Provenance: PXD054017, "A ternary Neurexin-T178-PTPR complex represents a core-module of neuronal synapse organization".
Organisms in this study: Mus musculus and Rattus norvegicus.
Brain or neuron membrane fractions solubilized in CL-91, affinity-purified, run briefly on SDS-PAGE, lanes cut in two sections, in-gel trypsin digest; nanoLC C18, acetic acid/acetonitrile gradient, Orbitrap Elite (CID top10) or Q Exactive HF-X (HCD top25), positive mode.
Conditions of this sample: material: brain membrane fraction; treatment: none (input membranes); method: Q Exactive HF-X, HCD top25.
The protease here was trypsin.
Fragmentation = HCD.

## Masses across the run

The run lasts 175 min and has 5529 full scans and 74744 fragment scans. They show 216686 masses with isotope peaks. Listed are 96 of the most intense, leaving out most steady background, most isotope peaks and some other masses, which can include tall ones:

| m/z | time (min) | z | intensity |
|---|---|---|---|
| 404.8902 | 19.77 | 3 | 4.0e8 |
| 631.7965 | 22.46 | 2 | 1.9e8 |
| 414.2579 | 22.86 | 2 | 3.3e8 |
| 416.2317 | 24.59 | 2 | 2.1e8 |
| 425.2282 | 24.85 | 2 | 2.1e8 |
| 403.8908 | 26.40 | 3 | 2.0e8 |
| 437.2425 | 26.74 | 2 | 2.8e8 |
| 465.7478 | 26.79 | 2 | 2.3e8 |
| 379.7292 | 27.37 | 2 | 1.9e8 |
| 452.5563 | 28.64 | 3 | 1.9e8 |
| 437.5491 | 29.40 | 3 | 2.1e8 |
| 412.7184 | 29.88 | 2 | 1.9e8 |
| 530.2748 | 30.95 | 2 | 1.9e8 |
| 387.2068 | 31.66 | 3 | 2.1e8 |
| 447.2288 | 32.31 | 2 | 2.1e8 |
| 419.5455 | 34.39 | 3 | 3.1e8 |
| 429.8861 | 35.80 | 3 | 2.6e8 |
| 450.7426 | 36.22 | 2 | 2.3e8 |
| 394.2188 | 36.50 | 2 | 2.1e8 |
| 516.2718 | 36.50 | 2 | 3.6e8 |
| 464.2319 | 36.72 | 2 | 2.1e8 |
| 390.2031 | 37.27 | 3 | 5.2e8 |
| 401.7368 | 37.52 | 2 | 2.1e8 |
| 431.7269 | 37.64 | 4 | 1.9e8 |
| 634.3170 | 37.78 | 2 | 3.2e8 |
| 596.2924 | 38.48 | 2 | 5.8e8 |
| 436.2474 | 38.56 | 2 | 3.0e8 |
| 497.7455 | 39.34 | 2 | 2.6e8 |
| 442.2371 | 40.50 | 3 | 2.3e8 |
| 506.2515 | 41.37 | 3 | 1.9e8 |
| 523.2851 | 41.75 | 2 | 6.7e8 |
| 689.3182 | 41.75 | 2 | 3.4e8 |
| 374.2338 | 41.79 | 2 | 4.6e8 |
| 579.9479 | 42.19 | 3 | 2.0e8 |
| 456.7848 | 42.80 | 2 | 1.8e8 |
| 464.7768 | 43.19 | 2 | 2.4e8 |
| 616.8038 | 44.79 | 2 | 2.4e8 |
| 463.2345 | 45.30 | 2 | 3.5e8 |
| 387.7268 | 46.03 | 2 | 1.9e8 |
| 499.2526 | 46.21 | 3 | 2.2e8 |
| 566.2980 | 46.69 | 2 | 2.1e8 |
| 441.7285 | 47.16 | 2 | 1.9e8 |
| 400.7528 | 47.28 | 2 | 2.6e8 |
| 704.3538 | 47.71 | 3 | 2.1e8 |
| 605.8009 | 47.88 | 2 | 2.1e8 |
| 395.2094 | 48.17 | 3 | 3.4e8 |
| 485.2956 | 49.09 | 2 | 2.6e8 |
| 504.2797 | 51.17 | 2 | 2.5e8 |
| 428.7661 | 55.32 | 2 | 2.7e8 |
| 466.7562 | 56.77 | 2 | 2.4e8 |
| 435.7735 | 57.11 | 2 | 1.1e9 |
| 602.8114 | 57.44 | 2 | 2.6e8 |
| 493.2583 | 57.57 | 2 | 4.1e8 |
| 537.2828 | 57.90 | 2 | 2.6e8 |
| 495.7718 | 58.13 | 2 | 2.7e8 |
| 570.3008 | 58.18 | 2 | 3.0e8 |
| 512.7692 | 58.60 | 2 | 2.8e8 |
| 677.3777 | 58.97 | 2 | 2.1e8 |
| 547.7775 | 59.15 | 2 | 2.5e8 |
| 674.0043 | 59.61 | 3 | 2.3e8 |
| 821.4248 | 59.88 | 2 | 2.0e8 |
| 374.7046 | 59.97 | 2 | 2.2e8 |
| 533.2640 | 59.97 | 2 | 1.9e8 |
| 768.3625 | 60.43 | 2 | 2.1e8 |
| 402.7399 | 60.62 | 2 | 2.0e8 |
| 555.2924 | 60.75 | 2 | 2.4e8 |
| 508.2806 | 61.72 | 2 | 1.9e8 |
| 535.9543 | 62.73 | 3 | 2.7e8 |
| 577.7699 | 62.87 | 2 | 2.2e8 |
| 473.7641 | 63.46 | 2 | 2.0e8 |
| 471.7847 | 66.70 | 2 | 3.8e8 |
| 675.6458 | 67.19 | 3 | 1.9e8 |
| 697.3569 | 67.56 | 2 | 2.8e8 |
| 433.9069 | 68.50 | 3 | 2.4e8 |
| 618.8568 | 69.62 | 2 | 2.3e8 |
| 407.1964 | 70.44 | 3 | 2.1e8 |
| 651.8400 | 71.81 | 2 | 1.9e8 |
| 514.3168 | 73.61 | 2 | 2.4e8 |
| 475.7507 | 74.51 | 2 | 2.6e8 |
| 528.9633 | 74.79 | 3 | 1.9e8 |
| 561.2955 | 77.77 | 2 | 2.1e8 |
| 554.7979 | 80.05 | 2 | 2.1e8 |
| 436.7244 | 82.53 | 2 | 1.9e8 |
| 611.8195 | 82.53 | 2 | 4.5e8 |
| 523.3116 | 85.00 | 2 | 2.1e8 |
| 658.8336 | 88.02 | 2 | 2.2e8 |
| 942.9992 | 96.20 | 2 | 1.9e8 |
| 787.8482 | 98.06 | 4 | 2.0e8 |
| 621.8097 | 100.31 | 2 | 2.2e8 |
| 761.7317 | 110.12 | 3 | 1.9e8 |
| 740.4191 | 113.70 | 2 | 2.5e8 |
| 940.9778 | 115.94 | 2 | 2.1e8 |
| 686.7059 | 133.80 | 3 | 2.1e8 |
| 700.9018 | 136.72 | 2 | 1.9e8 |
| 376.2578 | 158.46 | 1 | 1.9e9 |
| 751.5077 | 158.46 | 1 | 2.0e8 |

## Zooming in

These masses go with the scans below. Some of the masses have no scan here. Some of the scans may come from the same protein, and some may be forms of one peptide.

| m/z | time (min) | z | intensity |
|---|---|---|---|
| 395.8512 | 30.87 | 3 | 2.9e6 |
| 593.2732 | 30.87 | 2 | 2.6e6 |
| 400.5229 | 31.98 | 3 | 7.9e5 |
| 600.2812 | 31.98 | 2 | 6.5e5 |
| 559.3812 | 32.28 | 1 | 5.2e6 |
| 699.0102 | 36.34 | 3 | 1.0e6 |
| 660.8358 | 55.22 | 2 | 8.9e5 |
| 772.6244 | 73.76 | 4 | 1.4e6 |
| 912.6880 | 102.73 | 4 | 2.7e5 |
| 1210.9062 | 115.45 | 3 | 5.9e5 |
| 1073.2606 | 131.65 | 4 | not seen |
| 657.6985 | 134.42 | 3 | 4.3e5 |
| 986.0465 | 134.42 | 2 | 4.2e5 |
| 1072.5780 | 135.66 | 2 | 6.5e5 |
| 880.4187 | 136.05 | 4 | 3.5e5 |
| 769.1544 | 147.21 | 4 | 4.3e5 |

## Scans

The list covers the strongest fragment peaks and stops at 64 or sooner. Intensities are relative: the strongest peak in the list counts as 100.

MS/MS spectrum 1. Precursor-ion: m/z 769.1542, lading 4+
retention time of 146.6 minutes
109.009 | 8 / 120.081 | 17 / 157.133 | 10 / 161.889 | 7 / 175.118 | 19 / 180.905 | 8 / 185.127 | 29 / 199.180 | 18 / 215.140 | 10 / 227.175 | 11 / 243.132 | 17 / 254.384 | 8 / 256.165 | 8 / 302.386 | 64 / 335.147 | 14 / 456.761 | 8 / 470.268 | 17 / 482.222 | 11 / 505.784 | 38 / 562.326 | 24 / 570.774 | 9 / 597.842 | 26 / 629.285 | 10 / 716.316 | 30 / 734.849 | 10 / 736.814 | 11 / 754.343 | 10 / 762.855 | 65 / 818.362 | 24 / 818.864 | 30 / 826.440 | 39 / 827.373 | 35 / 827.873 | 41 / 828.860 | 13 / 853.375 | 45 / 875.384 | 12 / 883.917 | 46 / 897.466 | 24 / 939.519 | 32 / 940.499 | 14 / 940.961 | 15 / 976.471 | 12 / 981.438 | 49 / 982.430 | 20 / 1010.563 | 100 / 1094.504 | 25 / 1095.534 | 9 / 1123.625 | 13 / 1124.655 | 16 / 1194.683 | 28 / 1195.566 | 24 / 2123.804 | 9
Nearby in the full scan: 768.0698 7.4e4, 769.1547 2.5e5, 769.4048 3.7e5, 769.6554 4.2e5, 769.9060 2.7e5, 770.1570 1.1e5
Possible peptides:
- VFHESILLAIALLEGGNTTIQHSFFC[Carbamidomethyl]R | confident
Protein: Inositol 1,4,5-trisphosphate-gated calcium channel ITPR1 (Itpr1, P11881)
Marked peaks:
ion	m/z
y1	175.118
y2	335.147
y3	482.222
y4	629.285
y5	716.316
y6	853.375
y7	981.438
y8	1094.504
y9	1195.566
y13++	762.855
y14++	827.373
y15++	883.917
y24+++	897.466
b7	826.440
b8	939.519
b8++	470.268
b9	1010.563
b9++	505.784
b10	1123.625
b10++	562.326
b11	1194.683
b11++	597.842
y13-NH3++	754.343
y14-H2O++	818.362
y14-NH3++	818.864
y15-NH3++	875.384
internal LA-CO	157.133
internal LA	185.127
internal IL-CO	199.180
internal TI	215.140
internal IL	227.175
internal LE	243.132
internal AIA	256.165
imm F	120.081
y14++ isotope	827.873
y7 isotope	982.430

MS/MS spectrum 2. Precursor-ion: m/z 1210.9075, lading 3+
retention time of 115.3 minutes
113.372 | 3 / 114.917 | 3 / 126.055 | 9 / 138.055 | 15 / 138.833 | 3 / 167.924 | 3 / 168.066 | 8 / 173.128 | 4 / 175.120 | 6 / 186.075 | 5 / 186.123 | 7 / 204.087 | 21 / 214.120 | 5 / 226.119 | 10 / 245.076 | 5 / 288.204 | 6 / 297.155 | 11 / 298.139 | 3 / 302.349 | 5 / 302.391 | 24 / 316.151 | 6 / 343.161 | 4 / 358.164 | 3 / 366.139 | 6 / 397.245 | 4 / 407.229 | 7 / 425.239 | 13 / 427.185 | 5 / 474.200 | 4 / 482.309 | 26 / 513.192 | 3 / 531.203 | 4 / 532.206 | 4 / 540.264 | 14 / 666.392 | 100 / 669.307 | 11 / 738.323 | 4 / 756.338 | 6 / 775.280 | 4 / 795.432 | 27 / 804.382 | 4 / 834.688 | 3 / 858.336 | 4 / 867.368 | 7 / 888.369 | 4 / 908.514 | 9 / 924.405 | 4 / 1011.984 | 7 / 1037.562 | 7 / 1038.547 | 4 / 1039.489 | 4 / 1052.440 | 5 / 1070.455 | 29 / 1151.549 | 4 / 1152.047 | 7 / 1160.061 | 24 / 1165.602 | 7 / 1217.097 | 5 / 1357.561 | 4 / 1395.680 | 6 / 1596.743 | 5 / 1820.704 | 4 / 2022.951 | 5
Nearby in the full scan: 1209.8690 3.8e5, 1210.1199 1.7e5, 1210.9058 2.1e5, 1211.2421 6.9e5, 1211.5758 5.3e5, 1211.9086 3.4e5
Possible peptides:
- [Gln->pyro-Glu]-QISIDESENAELPQAPEAENSTEQELEPSPPLR | confident
Protein: Inositol 1,4,5-trisphosphate-gated calcium channel ITPR1 (Itpr1, P11881)
Marked peaks:
ion	m/z
y1	175.120
y2	288.204
y4	482.309
y6	666.392
y7	795.432
y8	908.514
y9	1037.562
y10	1165.602
y12	1395.680
y18	2022.951
y18++	1011.984
y21++	1160.061
b4	425.239
b5	540.264
b6	669.307
b7	756.338
b10	1070.455
y21-NH3++	1151.549
b4-H2O	407.229
b7-H2O	738.323
b8-H2O	867.368
b10-H2O	1052.440
a4	397.245
internal PQ	226.119
internal DE	245.076
internal PQA	297.155
internal APE	298.139
internal SID	316.151
internal IDE	358.164
internal PEAE	427.185
y21-NH3++ isotope	1152.047

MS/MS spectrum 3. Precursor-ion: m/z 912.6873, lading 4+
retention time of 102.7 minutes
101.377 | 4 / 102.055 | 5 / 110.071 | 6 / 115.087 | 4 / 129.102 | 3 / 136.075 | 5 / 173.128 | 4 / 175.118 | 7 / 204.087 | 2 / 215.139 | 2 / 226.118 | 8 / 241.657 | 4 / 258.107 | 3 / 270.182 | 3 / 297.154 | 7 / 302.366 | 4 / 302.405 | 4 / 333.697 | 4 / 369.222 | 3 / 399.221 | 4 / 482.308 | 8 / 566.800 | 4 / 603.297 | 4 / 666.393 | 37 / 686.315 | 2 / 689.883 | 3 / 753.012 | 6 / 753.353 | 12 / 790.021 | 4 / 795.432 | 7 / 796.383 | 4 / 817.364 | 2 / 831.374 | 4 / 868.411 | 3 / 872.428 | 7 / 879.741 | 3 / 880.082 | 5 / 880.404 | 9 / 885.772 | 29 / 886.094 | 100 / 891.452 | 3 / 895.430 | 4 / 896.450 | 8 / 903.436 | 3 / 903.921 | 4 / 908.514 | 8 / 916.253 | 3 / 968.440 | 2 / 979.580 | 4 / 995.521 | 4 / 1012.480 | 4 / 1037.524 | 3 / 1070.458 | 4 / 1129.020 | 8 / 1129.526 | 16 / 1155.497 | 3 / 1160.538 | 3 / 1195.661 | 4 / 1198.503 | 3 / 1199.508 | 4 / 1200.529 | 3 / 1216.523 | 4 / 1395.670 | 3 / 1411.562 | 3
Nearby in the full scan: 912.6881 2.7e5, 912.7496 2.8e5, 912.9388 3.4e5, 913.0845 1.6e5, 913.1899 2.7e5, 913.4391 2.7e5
Relative to scan 2, the neutral mass is about 17.02 Da heavier. The peaks in common include scan 2's y1, y4, y6, y7, y8 and y12. Shifted by that mass: that scan's b6 to 686.315.
Possible peptides:
- QISIDESENAELPQAPEAENSTEQELEPSPPLR | probable
Protein: Inositol 1,4,5-trisphosphate-gated calcium channel ITPR1 (Itpr1, P11881)
Marked peaks:
ion	m/z
y1	175.118
y4	482.308
y4++	241.657
y6	666.393
y6++	333.697
y7	795.432
y8	908.514
y12	1395.670
b6	686.315
b11	1216.523
b10-NH3	1070.458
b11-H2O	1198.503
b11-NH3	1199.508
internal PQA	297.154
imm E	102.055
b11-NH3 isotope	1200.529

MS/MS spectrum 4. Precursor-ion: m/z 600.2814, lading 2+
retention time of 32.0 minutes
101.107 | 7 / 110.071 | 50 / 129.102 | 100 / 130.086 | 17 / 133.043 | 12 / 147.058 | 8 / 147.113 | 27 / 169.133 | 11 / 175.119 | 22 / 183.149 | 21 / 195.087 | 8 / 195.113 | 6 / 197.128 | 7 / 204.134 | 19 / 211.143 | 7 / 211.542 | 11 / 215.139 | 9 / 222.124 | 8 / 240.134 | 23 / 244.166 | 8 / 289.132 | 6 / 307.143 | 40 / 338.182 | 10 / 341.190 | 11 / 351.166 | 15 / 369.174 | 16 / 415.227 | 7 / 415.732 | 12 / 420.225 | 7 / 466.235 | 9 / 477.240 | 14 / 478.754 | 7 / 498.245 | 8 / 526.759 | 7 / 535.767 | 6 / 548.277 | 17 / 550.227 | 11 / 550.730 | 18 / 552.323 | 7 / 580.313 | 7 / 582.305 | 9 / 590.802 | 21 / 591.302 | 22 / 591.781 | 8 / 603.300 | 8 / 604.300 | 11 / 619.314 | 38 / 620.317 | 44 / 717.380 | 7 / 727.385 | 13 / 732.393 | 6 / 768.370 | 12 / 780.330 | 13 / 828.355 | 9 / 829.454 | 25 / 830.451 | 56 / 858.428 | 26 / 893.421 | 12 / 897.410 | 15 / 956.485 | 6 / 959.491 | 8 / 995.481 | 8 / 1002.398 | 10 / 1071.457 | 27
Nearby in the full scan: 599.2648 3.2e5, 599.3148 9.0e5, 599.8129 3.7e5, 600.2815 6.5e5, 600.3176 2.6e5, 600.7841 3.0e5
Possible peptides:
- KC[Propionamide]ESGGFIC[Carbamidomethyl]K | probable
Protein: Inositol 1,4,5-trisphosphate-gated calcium channel ITPR1 (Itpr1, P11881)
Marked peaks:
ion	m/z
y1	147.113
y2	307.143
y3	420.225
y7	768.370
y8	897.410
y9	1071.457
b7	780.330
b8	893.421
y1-H2O	129.102
y1-NH3	130.086
y2-H2O	289.132
a1	101.107
imm C(cam)	133.043

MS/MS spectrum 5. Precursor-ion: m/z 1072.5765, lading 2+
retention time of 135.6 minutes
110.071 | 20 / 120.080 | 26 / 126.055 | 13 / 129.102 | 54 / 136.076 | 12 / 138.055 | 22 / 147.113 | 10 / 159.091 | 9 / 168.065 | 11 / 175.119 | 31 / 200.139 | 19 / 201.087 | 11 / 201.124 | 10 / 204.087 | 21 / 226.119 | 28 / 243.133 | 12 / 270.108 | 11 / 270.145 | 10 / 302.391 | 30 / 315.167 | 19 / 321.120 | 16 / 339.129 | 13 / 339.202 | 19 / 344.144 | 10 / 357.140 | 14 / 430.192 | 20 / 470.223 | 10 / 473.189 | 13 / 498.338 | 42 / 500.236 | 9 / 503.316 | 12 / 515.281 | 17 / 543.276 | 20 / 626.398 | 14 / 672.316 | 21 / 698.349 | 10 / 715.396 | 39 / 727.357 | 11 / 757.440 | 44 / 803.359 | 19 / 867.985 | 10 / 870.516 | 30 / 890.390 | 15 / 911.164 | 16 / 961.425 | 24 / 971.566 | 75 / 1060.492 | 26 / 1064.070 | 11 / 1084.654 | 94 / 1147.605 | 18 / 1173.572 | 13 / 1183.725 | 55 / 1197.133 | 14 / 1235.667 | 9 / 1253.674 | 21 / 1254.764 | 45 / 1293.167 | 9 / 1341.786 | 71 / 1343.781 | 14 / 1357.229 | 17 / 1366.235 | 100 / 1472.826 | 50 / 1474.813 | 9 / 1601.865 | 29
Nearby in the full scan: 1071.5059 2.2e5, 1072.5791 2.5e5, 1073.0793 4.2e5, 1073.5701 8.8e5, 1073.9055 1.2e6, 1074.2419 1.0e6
Possible peptides:
- AKDDLEMSAVITIMQPILR | confident
Protein: Inositol 1,4,5-trisphosphate-gated calcium channel ITPR1 (Itpr1, P11881)
Marked peaks:
ion	m/z
y1	175.119
y4	498.338
y5	626.398
y6	757.440
y7	870.516
y8	971.566
y9	1084.654
y10	1183.725
y11	1254.764
y12	1341.786
y13	1472.826
y14	1601.865
b2	200.139
b3	315.167
b4	430.192
b5	543.276
b6	672.316
b7	803.359
b8	890.390
b9	961.425
b10	1060.492
b11	1173.572
a5	515.281
precursor-NH3++	1064.070
internal QP	226.119
internal LE	243.133
internal QPI	339.202
internal DDL	344.144
internal DDLE	473.189

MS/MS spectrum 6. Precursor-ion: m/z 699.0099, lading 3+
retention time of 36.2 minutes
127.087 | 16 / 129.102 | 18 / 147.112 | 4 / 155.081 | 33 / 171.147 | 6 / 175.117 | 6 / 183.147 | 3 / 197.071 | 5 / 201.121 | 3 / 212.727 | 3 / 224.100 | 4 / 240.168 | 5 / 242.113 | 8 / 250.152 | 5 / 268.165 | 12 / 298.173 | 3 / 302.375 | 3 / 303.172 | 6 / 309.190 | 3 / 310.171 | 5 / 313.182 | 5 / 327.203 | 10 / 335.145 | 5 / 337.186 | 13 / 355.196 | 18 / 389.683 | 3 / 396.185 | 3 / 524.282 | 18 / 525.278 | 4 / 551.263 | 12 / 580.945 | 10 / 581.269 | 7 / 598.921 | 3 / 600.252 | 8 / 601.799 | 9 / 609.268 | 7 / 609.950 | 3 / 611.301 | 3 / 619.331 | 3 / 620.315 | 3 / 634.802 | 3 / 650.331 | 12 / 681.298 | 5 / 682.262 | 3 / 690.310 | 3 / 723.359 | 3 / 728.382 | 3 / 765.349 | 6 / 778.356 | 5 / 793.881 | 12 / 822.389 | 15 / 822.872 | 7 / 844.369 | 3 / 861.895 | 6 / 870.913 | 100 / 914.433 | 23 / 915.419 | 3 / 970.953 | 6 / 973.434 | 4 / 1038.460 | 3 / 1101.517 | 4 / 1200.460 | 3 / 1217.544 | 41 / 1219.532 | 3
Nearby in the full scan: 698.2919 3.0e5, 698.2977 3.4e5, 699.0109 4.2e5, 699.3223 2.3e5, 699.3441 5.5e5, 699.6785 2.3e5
Possible peptides:
- GPLSPGGPSKPGGGGGGPGSSSTSR | probable
Protein: Inositol 1,4,5-trisphosphate-gated calcium channel ITPR1 (Itpr1, P11881)
Marked peaks:
ion	m/z
y1	175.117
y7	681.298
y8	778.356
y8++	389.683
y15	1217.544
y15++	609.268
y18++	765.349
y19++	793.881
y20++	822.389
y21++	870.913
y22++	914.433
y22+++	609.950
y23++	970.953
b2	155.081
b3	268.165
b4	355.196
y15-H2O++	600.252
y21-H2O++	861.895
b3-H2O	250.152
b4-H2O	337.186
b17-H2O++	650.331
a2	127.087
a3	240.168
a4	327.203
internal LS	201.121
internal SPG-H2O	224.100
internal SPG	242.113
internal PLS	298.173
internal PSK	313.182
internal PGGPS	396.185
internal PGGPSK	524.282
internal PGGPSK isotope	525.278

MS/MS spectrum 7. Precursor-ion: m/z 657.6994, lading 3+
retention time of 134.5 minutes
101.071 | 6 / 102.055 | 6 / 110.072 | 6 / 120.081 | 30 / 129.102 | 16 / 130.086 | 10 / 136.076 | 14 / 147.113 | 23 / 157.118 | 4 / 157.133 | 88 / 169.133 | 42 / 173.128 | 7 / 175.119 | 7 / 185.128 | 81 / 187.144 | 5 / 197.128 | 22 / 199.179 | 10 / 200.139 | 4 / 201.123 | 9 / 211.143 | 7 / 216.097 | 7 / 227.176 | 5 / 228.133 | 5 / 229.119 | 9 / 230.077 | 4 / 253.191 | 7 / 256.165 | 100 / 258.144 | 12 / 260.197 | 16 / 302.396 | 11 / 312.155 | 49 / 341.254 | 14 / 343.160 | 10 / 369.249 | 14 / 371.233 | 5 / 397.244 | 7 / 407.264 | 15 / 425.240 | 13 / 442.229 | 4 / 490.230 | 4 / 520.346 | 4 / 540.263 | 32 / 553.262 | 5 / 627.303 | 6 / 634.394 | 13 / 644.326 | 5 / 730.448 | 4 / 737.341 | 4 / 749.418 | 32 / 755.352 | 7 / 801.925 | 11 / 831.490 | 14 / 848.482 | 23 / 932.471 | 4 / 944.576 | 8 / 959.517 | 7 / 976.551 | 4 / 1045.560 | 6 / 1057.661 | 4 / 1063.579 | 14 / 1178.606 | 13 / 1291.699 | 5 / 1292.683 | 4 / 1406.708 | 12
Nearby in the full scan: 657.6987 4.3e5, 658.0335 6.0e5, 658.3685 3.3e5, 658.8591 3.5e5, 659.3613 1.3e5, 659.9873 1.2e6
Possible peptides:
- AIAIPVDLDSQVN[Deamidated]NLFLK | probable
Protein: Inositol 1,4,5-trisphosphate-gated calcium channel ITPR1 (Itpr1, P11881)
Marked peaks:
ion	m/z
y1	147.113
y2	260.197
y3	407.264
y4	520.346
y5	634.394
y6	749.418
y7	848.482
y8	976.551
y9	1063.579
y10	1178.606
y11	1291.699
y12	1406.708
y14++	801.925
b2	185.128
b3	256.165
b4	369.249
y1-H2O	129.102
y1-NH3	130.086
y8-NH3	959.517
y9-H2O	1045.560
a2	157.133
a4	341.254
internal PV-CO	169.133
internal PV	197.128
internal QV-CO	200.139
internal DL-CO	201.123
internal IP	211.143
internal SQ	216.097
internal QV	228.133
internal DL	229.119
internal N[Deamidated]N	230.077
internal PVD	312.155
internal QVN[Deamidated]	343.160
internal IPVD	425.240
internal VN[Deamidated]NL	442.229
internal N[Deamidated]NLF	490.230
internal PVDLD	540.263
internal PVDLDS	627.303
imm Q	101.071
imm F	120.081
y11 isotope	1292.683

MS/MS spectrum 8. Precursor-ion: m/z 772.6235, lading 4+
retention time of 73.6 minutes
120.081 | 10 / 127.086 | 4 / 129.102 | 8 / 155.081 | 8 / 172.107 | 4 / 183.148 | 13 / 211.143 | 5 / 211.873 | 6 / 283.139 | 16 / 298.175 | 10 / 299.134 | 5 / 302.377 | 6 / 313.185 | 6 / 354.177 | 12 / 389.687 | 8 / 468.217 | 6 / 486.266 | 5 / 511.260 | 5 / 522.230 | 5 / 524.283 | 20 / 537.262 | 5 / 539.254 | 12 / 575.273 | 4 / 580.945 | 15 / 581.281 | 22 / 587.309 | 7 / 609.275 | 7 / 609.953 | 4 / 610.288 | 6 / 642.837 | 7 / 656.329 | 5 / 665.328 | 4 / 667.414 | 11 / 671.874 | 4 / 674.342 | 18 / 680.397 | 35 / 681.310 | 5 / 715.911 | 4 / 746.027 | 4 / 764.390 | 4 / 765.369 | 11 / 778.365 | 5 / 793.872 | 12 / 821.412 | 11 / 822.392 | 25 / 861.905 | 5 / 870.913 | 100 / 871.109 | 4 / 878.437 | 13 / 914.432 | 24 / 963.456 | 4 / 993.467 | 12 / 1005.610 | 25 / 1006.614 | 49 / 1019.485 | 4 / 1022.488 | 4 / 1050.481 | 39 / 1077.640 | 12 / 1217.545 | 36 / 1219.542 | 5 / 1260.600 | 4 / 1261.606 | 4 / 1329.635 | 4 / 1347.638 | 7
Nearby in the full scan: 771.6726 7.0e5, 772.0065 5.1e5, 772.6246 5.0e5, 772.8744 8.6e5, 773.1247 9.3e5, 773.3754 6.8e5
Compared with scan 6, this peptide measures about 992.46 Da heavier. Shared peaks include scan 6's y8++, y15, y15++, y19++, y20++, y21++, y22++ and y22+++. Shifted by that mass: that scan's b3 to 1260.600 (b12 here), b4 to 1347.638 (b13 here).
Possible peptides:
- RESLTSFGN[Deamidated]GPLSPGGPSKPGGGGGGPGSSSTSR | probable
Protein: Inositol 1,4,5-trisphosphate-gated calcium channel ITPR1 (Itpr1, P11881)
Marked peaks:
ion	m/z
y5	537.262
y7	681.310
y8	778.365
y8++	389.687
y15	1217.545
y15++	609.275
y18++	765.369
y19++	793.872
y20++	822.392
y21++	870.913
y21+++	580.945
y22++	914.432
y22+++	609.953
y24++	1019.485
b4	486.266
b5	587.309
b6	674.342
b7	821.412
b8	878.437
b9	993.467
b10	1050.481
b12	1260.600
b13	1347.638
y21-H2O++	861.905
b6-H2O	656.329
b13-H2O	1329.635
b13-H2O++	665.328
a10	1022.488
internal GP-CO	127.086
internal GP	155.081
internal PL-CO	183.148
internal PL	211.143
internal PLS	298.175
internal SPGG	299.134
internal PSK	313.185
internal PGGPSK	524.283
imm F	120.081
y21+++ isotope	581.281
y22+++ isotope	610.288
b12 isotope	1261.606

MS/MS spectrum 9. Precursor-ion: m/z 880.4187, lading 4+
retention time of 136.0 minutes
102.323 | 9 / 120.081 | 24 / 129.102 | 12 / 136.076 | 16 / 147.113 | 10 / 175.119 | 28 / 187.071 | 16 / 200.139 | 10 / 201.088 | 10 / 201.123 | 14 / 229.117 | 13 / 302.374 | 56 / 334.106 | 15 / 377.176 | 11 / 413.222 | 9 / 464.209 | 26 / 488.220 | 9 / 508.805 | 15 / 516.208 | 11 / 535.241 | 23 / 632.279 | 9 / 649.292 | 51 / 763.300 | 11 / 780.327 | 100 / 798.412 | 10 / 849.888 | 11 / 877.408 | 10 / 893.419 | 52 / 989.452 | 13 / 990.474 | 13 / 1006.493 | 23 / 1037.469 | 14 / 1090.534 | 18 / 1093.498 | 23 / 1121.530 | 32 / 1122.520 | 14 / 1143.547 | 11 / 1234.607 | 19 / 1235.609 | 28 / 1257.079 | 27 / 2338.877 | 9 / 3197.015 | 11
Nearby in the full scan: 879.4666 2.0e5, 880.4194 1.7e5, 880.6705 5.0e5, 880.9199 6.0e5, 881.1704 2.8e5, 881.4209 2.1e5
Possible peptides:
- GEM[Oxidation]SLAEVQC[Carbamidomethyl]HLDKEGASNLVIDLIMNASSDR | probable
Protein: Inositol 1,4,5-trisphosphate-gated calcium channel ITPR1 (Itpr1, P11881)
Marked peaks:
ion	m/z
y1	175.119
y3	377.176
y4	464.209
y5	535.241
y6	649.292
y7	780.327
y8	893.419
y9	1006.493
y10	1121.530
y11	1234.607
b2	187.071
b3	334.106
b20++	1093.498
b23++	1257.079
y7-NH3	763.300
y9-NH3	989.452
b5-H2O	516.208
internal AE	201.088
internal SL	201.123
internal EV	229.117
y10 isotope	1122.520
y11 isotope	1235.609

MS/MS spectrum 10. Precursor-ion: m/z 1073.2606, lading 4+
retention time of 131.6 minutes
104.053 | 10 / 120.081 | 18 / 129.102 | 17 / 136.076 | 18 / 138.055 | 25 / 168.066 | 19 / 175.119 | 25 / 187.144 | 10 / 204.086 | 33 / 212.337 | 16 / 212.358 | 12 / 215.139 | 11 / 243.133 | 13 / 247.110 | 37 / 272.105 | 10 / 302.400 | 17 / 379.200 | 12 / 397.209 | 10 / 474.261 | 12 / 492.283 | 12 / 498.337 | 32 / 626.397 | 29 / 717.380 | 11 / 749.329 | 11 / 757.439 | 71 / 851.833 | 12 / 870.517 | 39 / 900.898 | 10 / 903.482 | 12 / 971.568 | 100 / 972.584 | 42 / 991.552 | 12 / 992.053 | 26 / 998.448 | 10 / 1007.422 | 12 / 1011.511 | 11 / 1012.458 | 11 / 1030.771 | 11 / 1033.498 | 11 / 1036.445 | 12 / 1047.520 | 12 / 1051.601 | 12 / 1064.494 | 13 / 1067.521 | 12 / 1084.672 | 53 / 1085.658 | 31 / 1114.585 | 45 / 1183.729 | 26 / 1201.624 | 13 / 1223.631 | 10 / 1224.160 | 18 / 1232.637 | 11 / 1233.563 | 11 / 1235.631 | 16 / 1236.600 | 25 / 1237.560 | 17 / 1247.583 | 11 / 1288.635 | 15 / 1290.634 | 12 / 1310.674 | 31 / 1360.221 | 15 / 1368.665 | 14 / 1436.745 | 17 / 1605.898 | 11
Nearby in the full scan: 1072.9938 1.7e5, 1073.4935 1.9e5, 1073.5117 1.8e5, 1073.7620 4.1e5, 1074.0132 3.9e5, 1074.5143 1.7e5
Compared with scan 5, the neutral mass is about 2145.87 Da heavier. The peaks in common include scan 5's y1, y4, y5, y6, y7, y8, y9 and y10.
Possible peptides:
- EADPDDHYQSGEGTQATTDKAKDDLEMSAVITIMQPILR | possible
Protein: Inositol 1,4,5-trisphosphate-gated calcium channel ITPR1 (Itpr1, P11881), if the peptide is right
Marked peaks:
ion	m/z
y1	175.119
y4	498.337
y5	626.397
y6	757.439
y7	870.517
y8	971.568
y9	1084.672
y10	1183.729
b29+++	1036.445
y22-H2O++	1235.631
y26-NH3++	1436.745
imm M	104.053
imm Y	136.076
y8 isotope	972.584
y9 isotope	1085.658

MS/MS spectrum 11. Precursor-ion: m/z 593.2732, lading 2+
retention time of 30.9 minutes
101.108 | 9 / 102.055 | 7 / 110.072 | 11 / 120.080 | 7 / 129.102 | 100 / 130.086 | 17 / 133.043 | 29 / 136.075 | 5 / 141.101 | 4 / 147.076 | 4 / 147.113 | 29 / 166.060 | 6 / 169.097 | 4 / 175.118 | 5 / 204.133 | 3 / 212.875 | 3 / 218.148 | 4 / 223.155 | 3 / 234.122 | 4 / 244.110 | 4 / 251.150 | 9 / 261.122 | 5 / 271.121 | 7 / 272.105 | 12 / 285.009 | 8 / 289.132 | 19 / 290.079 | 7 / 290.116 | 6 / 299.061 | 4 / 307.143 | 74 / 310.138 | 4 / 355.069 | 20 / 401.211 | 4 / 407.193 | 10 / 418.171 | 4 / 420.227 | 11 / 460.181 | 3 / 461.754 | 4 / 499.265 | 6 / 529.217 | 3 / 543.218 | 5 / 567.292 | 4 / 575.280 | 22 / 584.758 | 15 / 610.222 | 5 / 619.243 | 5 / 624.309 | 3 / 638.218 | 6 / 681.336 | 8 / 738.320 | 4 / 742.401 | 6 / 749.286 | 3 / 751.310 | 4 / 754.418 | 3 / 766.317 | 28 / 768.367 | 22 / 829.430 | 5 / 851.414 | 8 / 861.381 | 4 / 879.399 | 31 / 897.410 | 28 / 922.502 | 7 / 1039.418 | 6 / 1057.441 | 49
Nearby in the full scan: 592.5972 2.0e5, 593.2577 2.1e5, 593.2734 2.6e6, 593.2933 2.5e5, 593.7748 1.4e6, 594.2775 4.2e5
Against scan 4, the neutral mass is about 14.02 Da lighter. Recurring here: that scan's y1, y2, y3, y7 and y8. Shifted by that mass: that scan's b7 to 766.317, b8 to 879.399, y9 to 1057.441.
Possible peptides:
- KC[Carbamidomethyl]ESGGFIC[Carbamidomethyl]K | confident
Protein: Inositol 1,4,5-trisphosphate-gated calcium channel ITPR1 (Itpr1, P11881)
Marked peaks:
ion	m/z
y1	147.113
y2	307.143
y3	420.227
y4	567.292
y5	624.309
y6	681.336
y7	768.367
y8	897.410
y9	1057.441
y9++	529.217
b2	289.132
b3	418.171
b6	619.243
b7	766.317
b8	879.399
b9	1039.418
y1-H2O	129.102
y1-NH3	130.086
y2-NH3	290.116
b2-H2O	271.121
b2-NH3	272.105
b7-NH3	749.286
b8-H2O	861.381
a1	101.108
a7	738.320
a8	851.414
precursor-NH3++	584.758
internal C[Carbamidomethyl]E	290.079
imm E	102.055
imm F	120.080
imm C(cam)	133.043

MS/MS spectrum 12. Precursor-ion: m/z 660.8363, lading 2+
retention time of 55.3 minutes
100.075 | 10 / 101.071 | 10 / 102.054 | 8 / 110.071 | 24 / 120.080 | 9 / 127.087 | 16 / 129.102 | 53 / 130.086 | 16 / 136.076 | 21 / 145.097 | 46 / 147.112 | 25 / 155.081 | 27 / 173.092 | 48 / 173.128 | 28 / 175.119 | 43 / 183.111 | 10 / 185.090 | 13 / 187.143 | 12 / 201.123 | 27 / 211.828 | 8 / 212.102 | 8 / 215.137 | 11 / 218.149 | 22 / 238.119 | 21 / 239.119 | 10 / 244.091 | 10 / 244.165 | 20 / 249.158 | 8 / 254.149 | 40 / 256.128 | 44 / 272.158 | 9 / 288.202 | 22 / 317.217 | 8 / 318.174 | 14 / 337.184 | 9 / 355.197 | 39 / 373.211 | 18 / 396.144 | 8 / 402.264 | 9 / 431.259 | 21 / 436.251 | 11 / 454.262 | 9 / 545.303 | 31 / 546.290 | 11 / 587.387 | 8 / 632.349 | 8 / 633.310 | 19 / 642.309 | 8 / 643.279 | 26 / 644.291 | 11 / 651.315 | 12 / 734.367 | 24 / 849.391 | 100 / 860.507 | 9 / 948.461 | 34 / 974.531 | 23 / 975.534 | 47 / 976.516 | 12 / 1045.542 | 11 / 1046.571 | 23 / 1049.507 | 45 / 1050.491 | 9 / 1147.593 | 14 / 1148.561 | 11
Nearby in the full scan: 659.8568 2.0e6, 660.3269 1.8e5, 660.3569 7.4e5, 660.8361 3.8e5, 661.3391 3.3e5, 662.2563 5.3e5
Possible peptides:
- ATVTVN[Deamidated]TSDLGNK | confident
Protein: Inositol 1,4,5-trisphosphate-gated calcium channel ITPR1 (Itpr1, P11881)
Marked peaks:
ion	m/z
y1	147.112
y3	318.174
y4	431.259
y5	546.290
y6	633.310
y7	734.367
y8	849.391
y9	948.461
y10	1049.507
y11	1148.561
b2	173.092
b3	272.158
b4	373.211
y1-H2O	129.102
y1-NH3	130.086
b2-H2O	155.081
b3-H2O	254.149
b4-H2O	355.197
b5-H2O	454.262
a2	145.097
a3	244.165
internal TV-CO	173.128
internal TV-H2O	183.111
internal TV	201.123

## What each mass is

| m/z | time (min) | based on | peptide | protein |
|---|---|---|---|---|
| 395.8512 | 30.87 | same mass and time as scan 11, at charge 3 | KC[Carbamidomethyl]ESGGFIC[Carbamidomethyl]K | Itpr1 |
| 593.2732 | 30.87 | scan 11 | KC[Carbamidomethyl]ESGGFIC[Carbamidomethyl]K | Itpr1 |
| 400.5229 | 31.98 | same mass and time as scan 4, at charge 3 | KC[Propionamide]ESGGFIC[Carbamidomethyl]K | Itpr1 |
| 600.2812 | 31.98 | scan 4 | KC[Propionamide]ESGGFIC[Carbamidomethyl]K | Itpr1 |
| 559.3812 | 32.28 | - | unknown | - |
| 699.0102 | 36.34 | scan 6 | GPLSPGGPSKPGGGGGGPGSSSTSR | Itpr1 |
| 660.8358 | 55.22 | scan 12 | ATVTVN[Deamidated]TSDLGNK | Itpr1 |
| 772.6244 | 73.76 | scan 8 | RESLTSFGN[Deamidated]GPLSPGGPSKPGGGGGGPGSSSTSR | Itpr1 |
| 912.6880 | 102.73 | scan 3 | QISIDESENAELPQAPEAENSTEQELEPSPPLR | Itpr1 |
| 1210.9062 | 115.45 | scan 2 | [Gln->pyro-Glu]-QISIDESENAELPQAPEAENSTEQELEPSPPLR | Itpr1 |
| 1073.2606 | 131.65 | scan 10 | EADPDDHYQSGEGTQATTDKAKDDLEMSAVITIMQPILR (uncertain) | Itpr1, if the peptide is right |
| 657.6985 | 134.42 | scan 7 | AIAIPVDLDSQVN[Deamidated]NLFLK | Itpr1 |
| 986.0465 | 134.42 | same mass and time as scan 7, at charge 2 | AIAIPVDLDSQVN[Deamidated]NLFLK | Itpr1 |
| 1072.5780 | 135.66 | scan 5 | AKDDLEMSAVITIMQPILR | Itpr1 |
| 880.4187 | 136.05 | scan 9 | GEM[Oxidation]SLAEVQC[Carbamidomethyl]HLDKEGASNLVIDLIMNASSDR | Itpr1 |
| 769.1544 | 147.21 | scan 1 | VFHESILLAIALLEGGNTTIQHSFFC[Carbamidomethyl]R | Itpr1 |

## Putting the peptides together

- Scans 1, 2, 3, 4, 5, 6, 7, 8, 9, 11 and 12: 9 peptides of Inositol 1,4,5-trisphosphate-gated calcium channel ITPR1 (Itpr1, P11881). These scans cover residues 1547-1564, 1645-1654, 1692-1724, 1753-1845, 1872-1884 and 1952-1970 of its 2749 residues. Scan 10 may belong here too.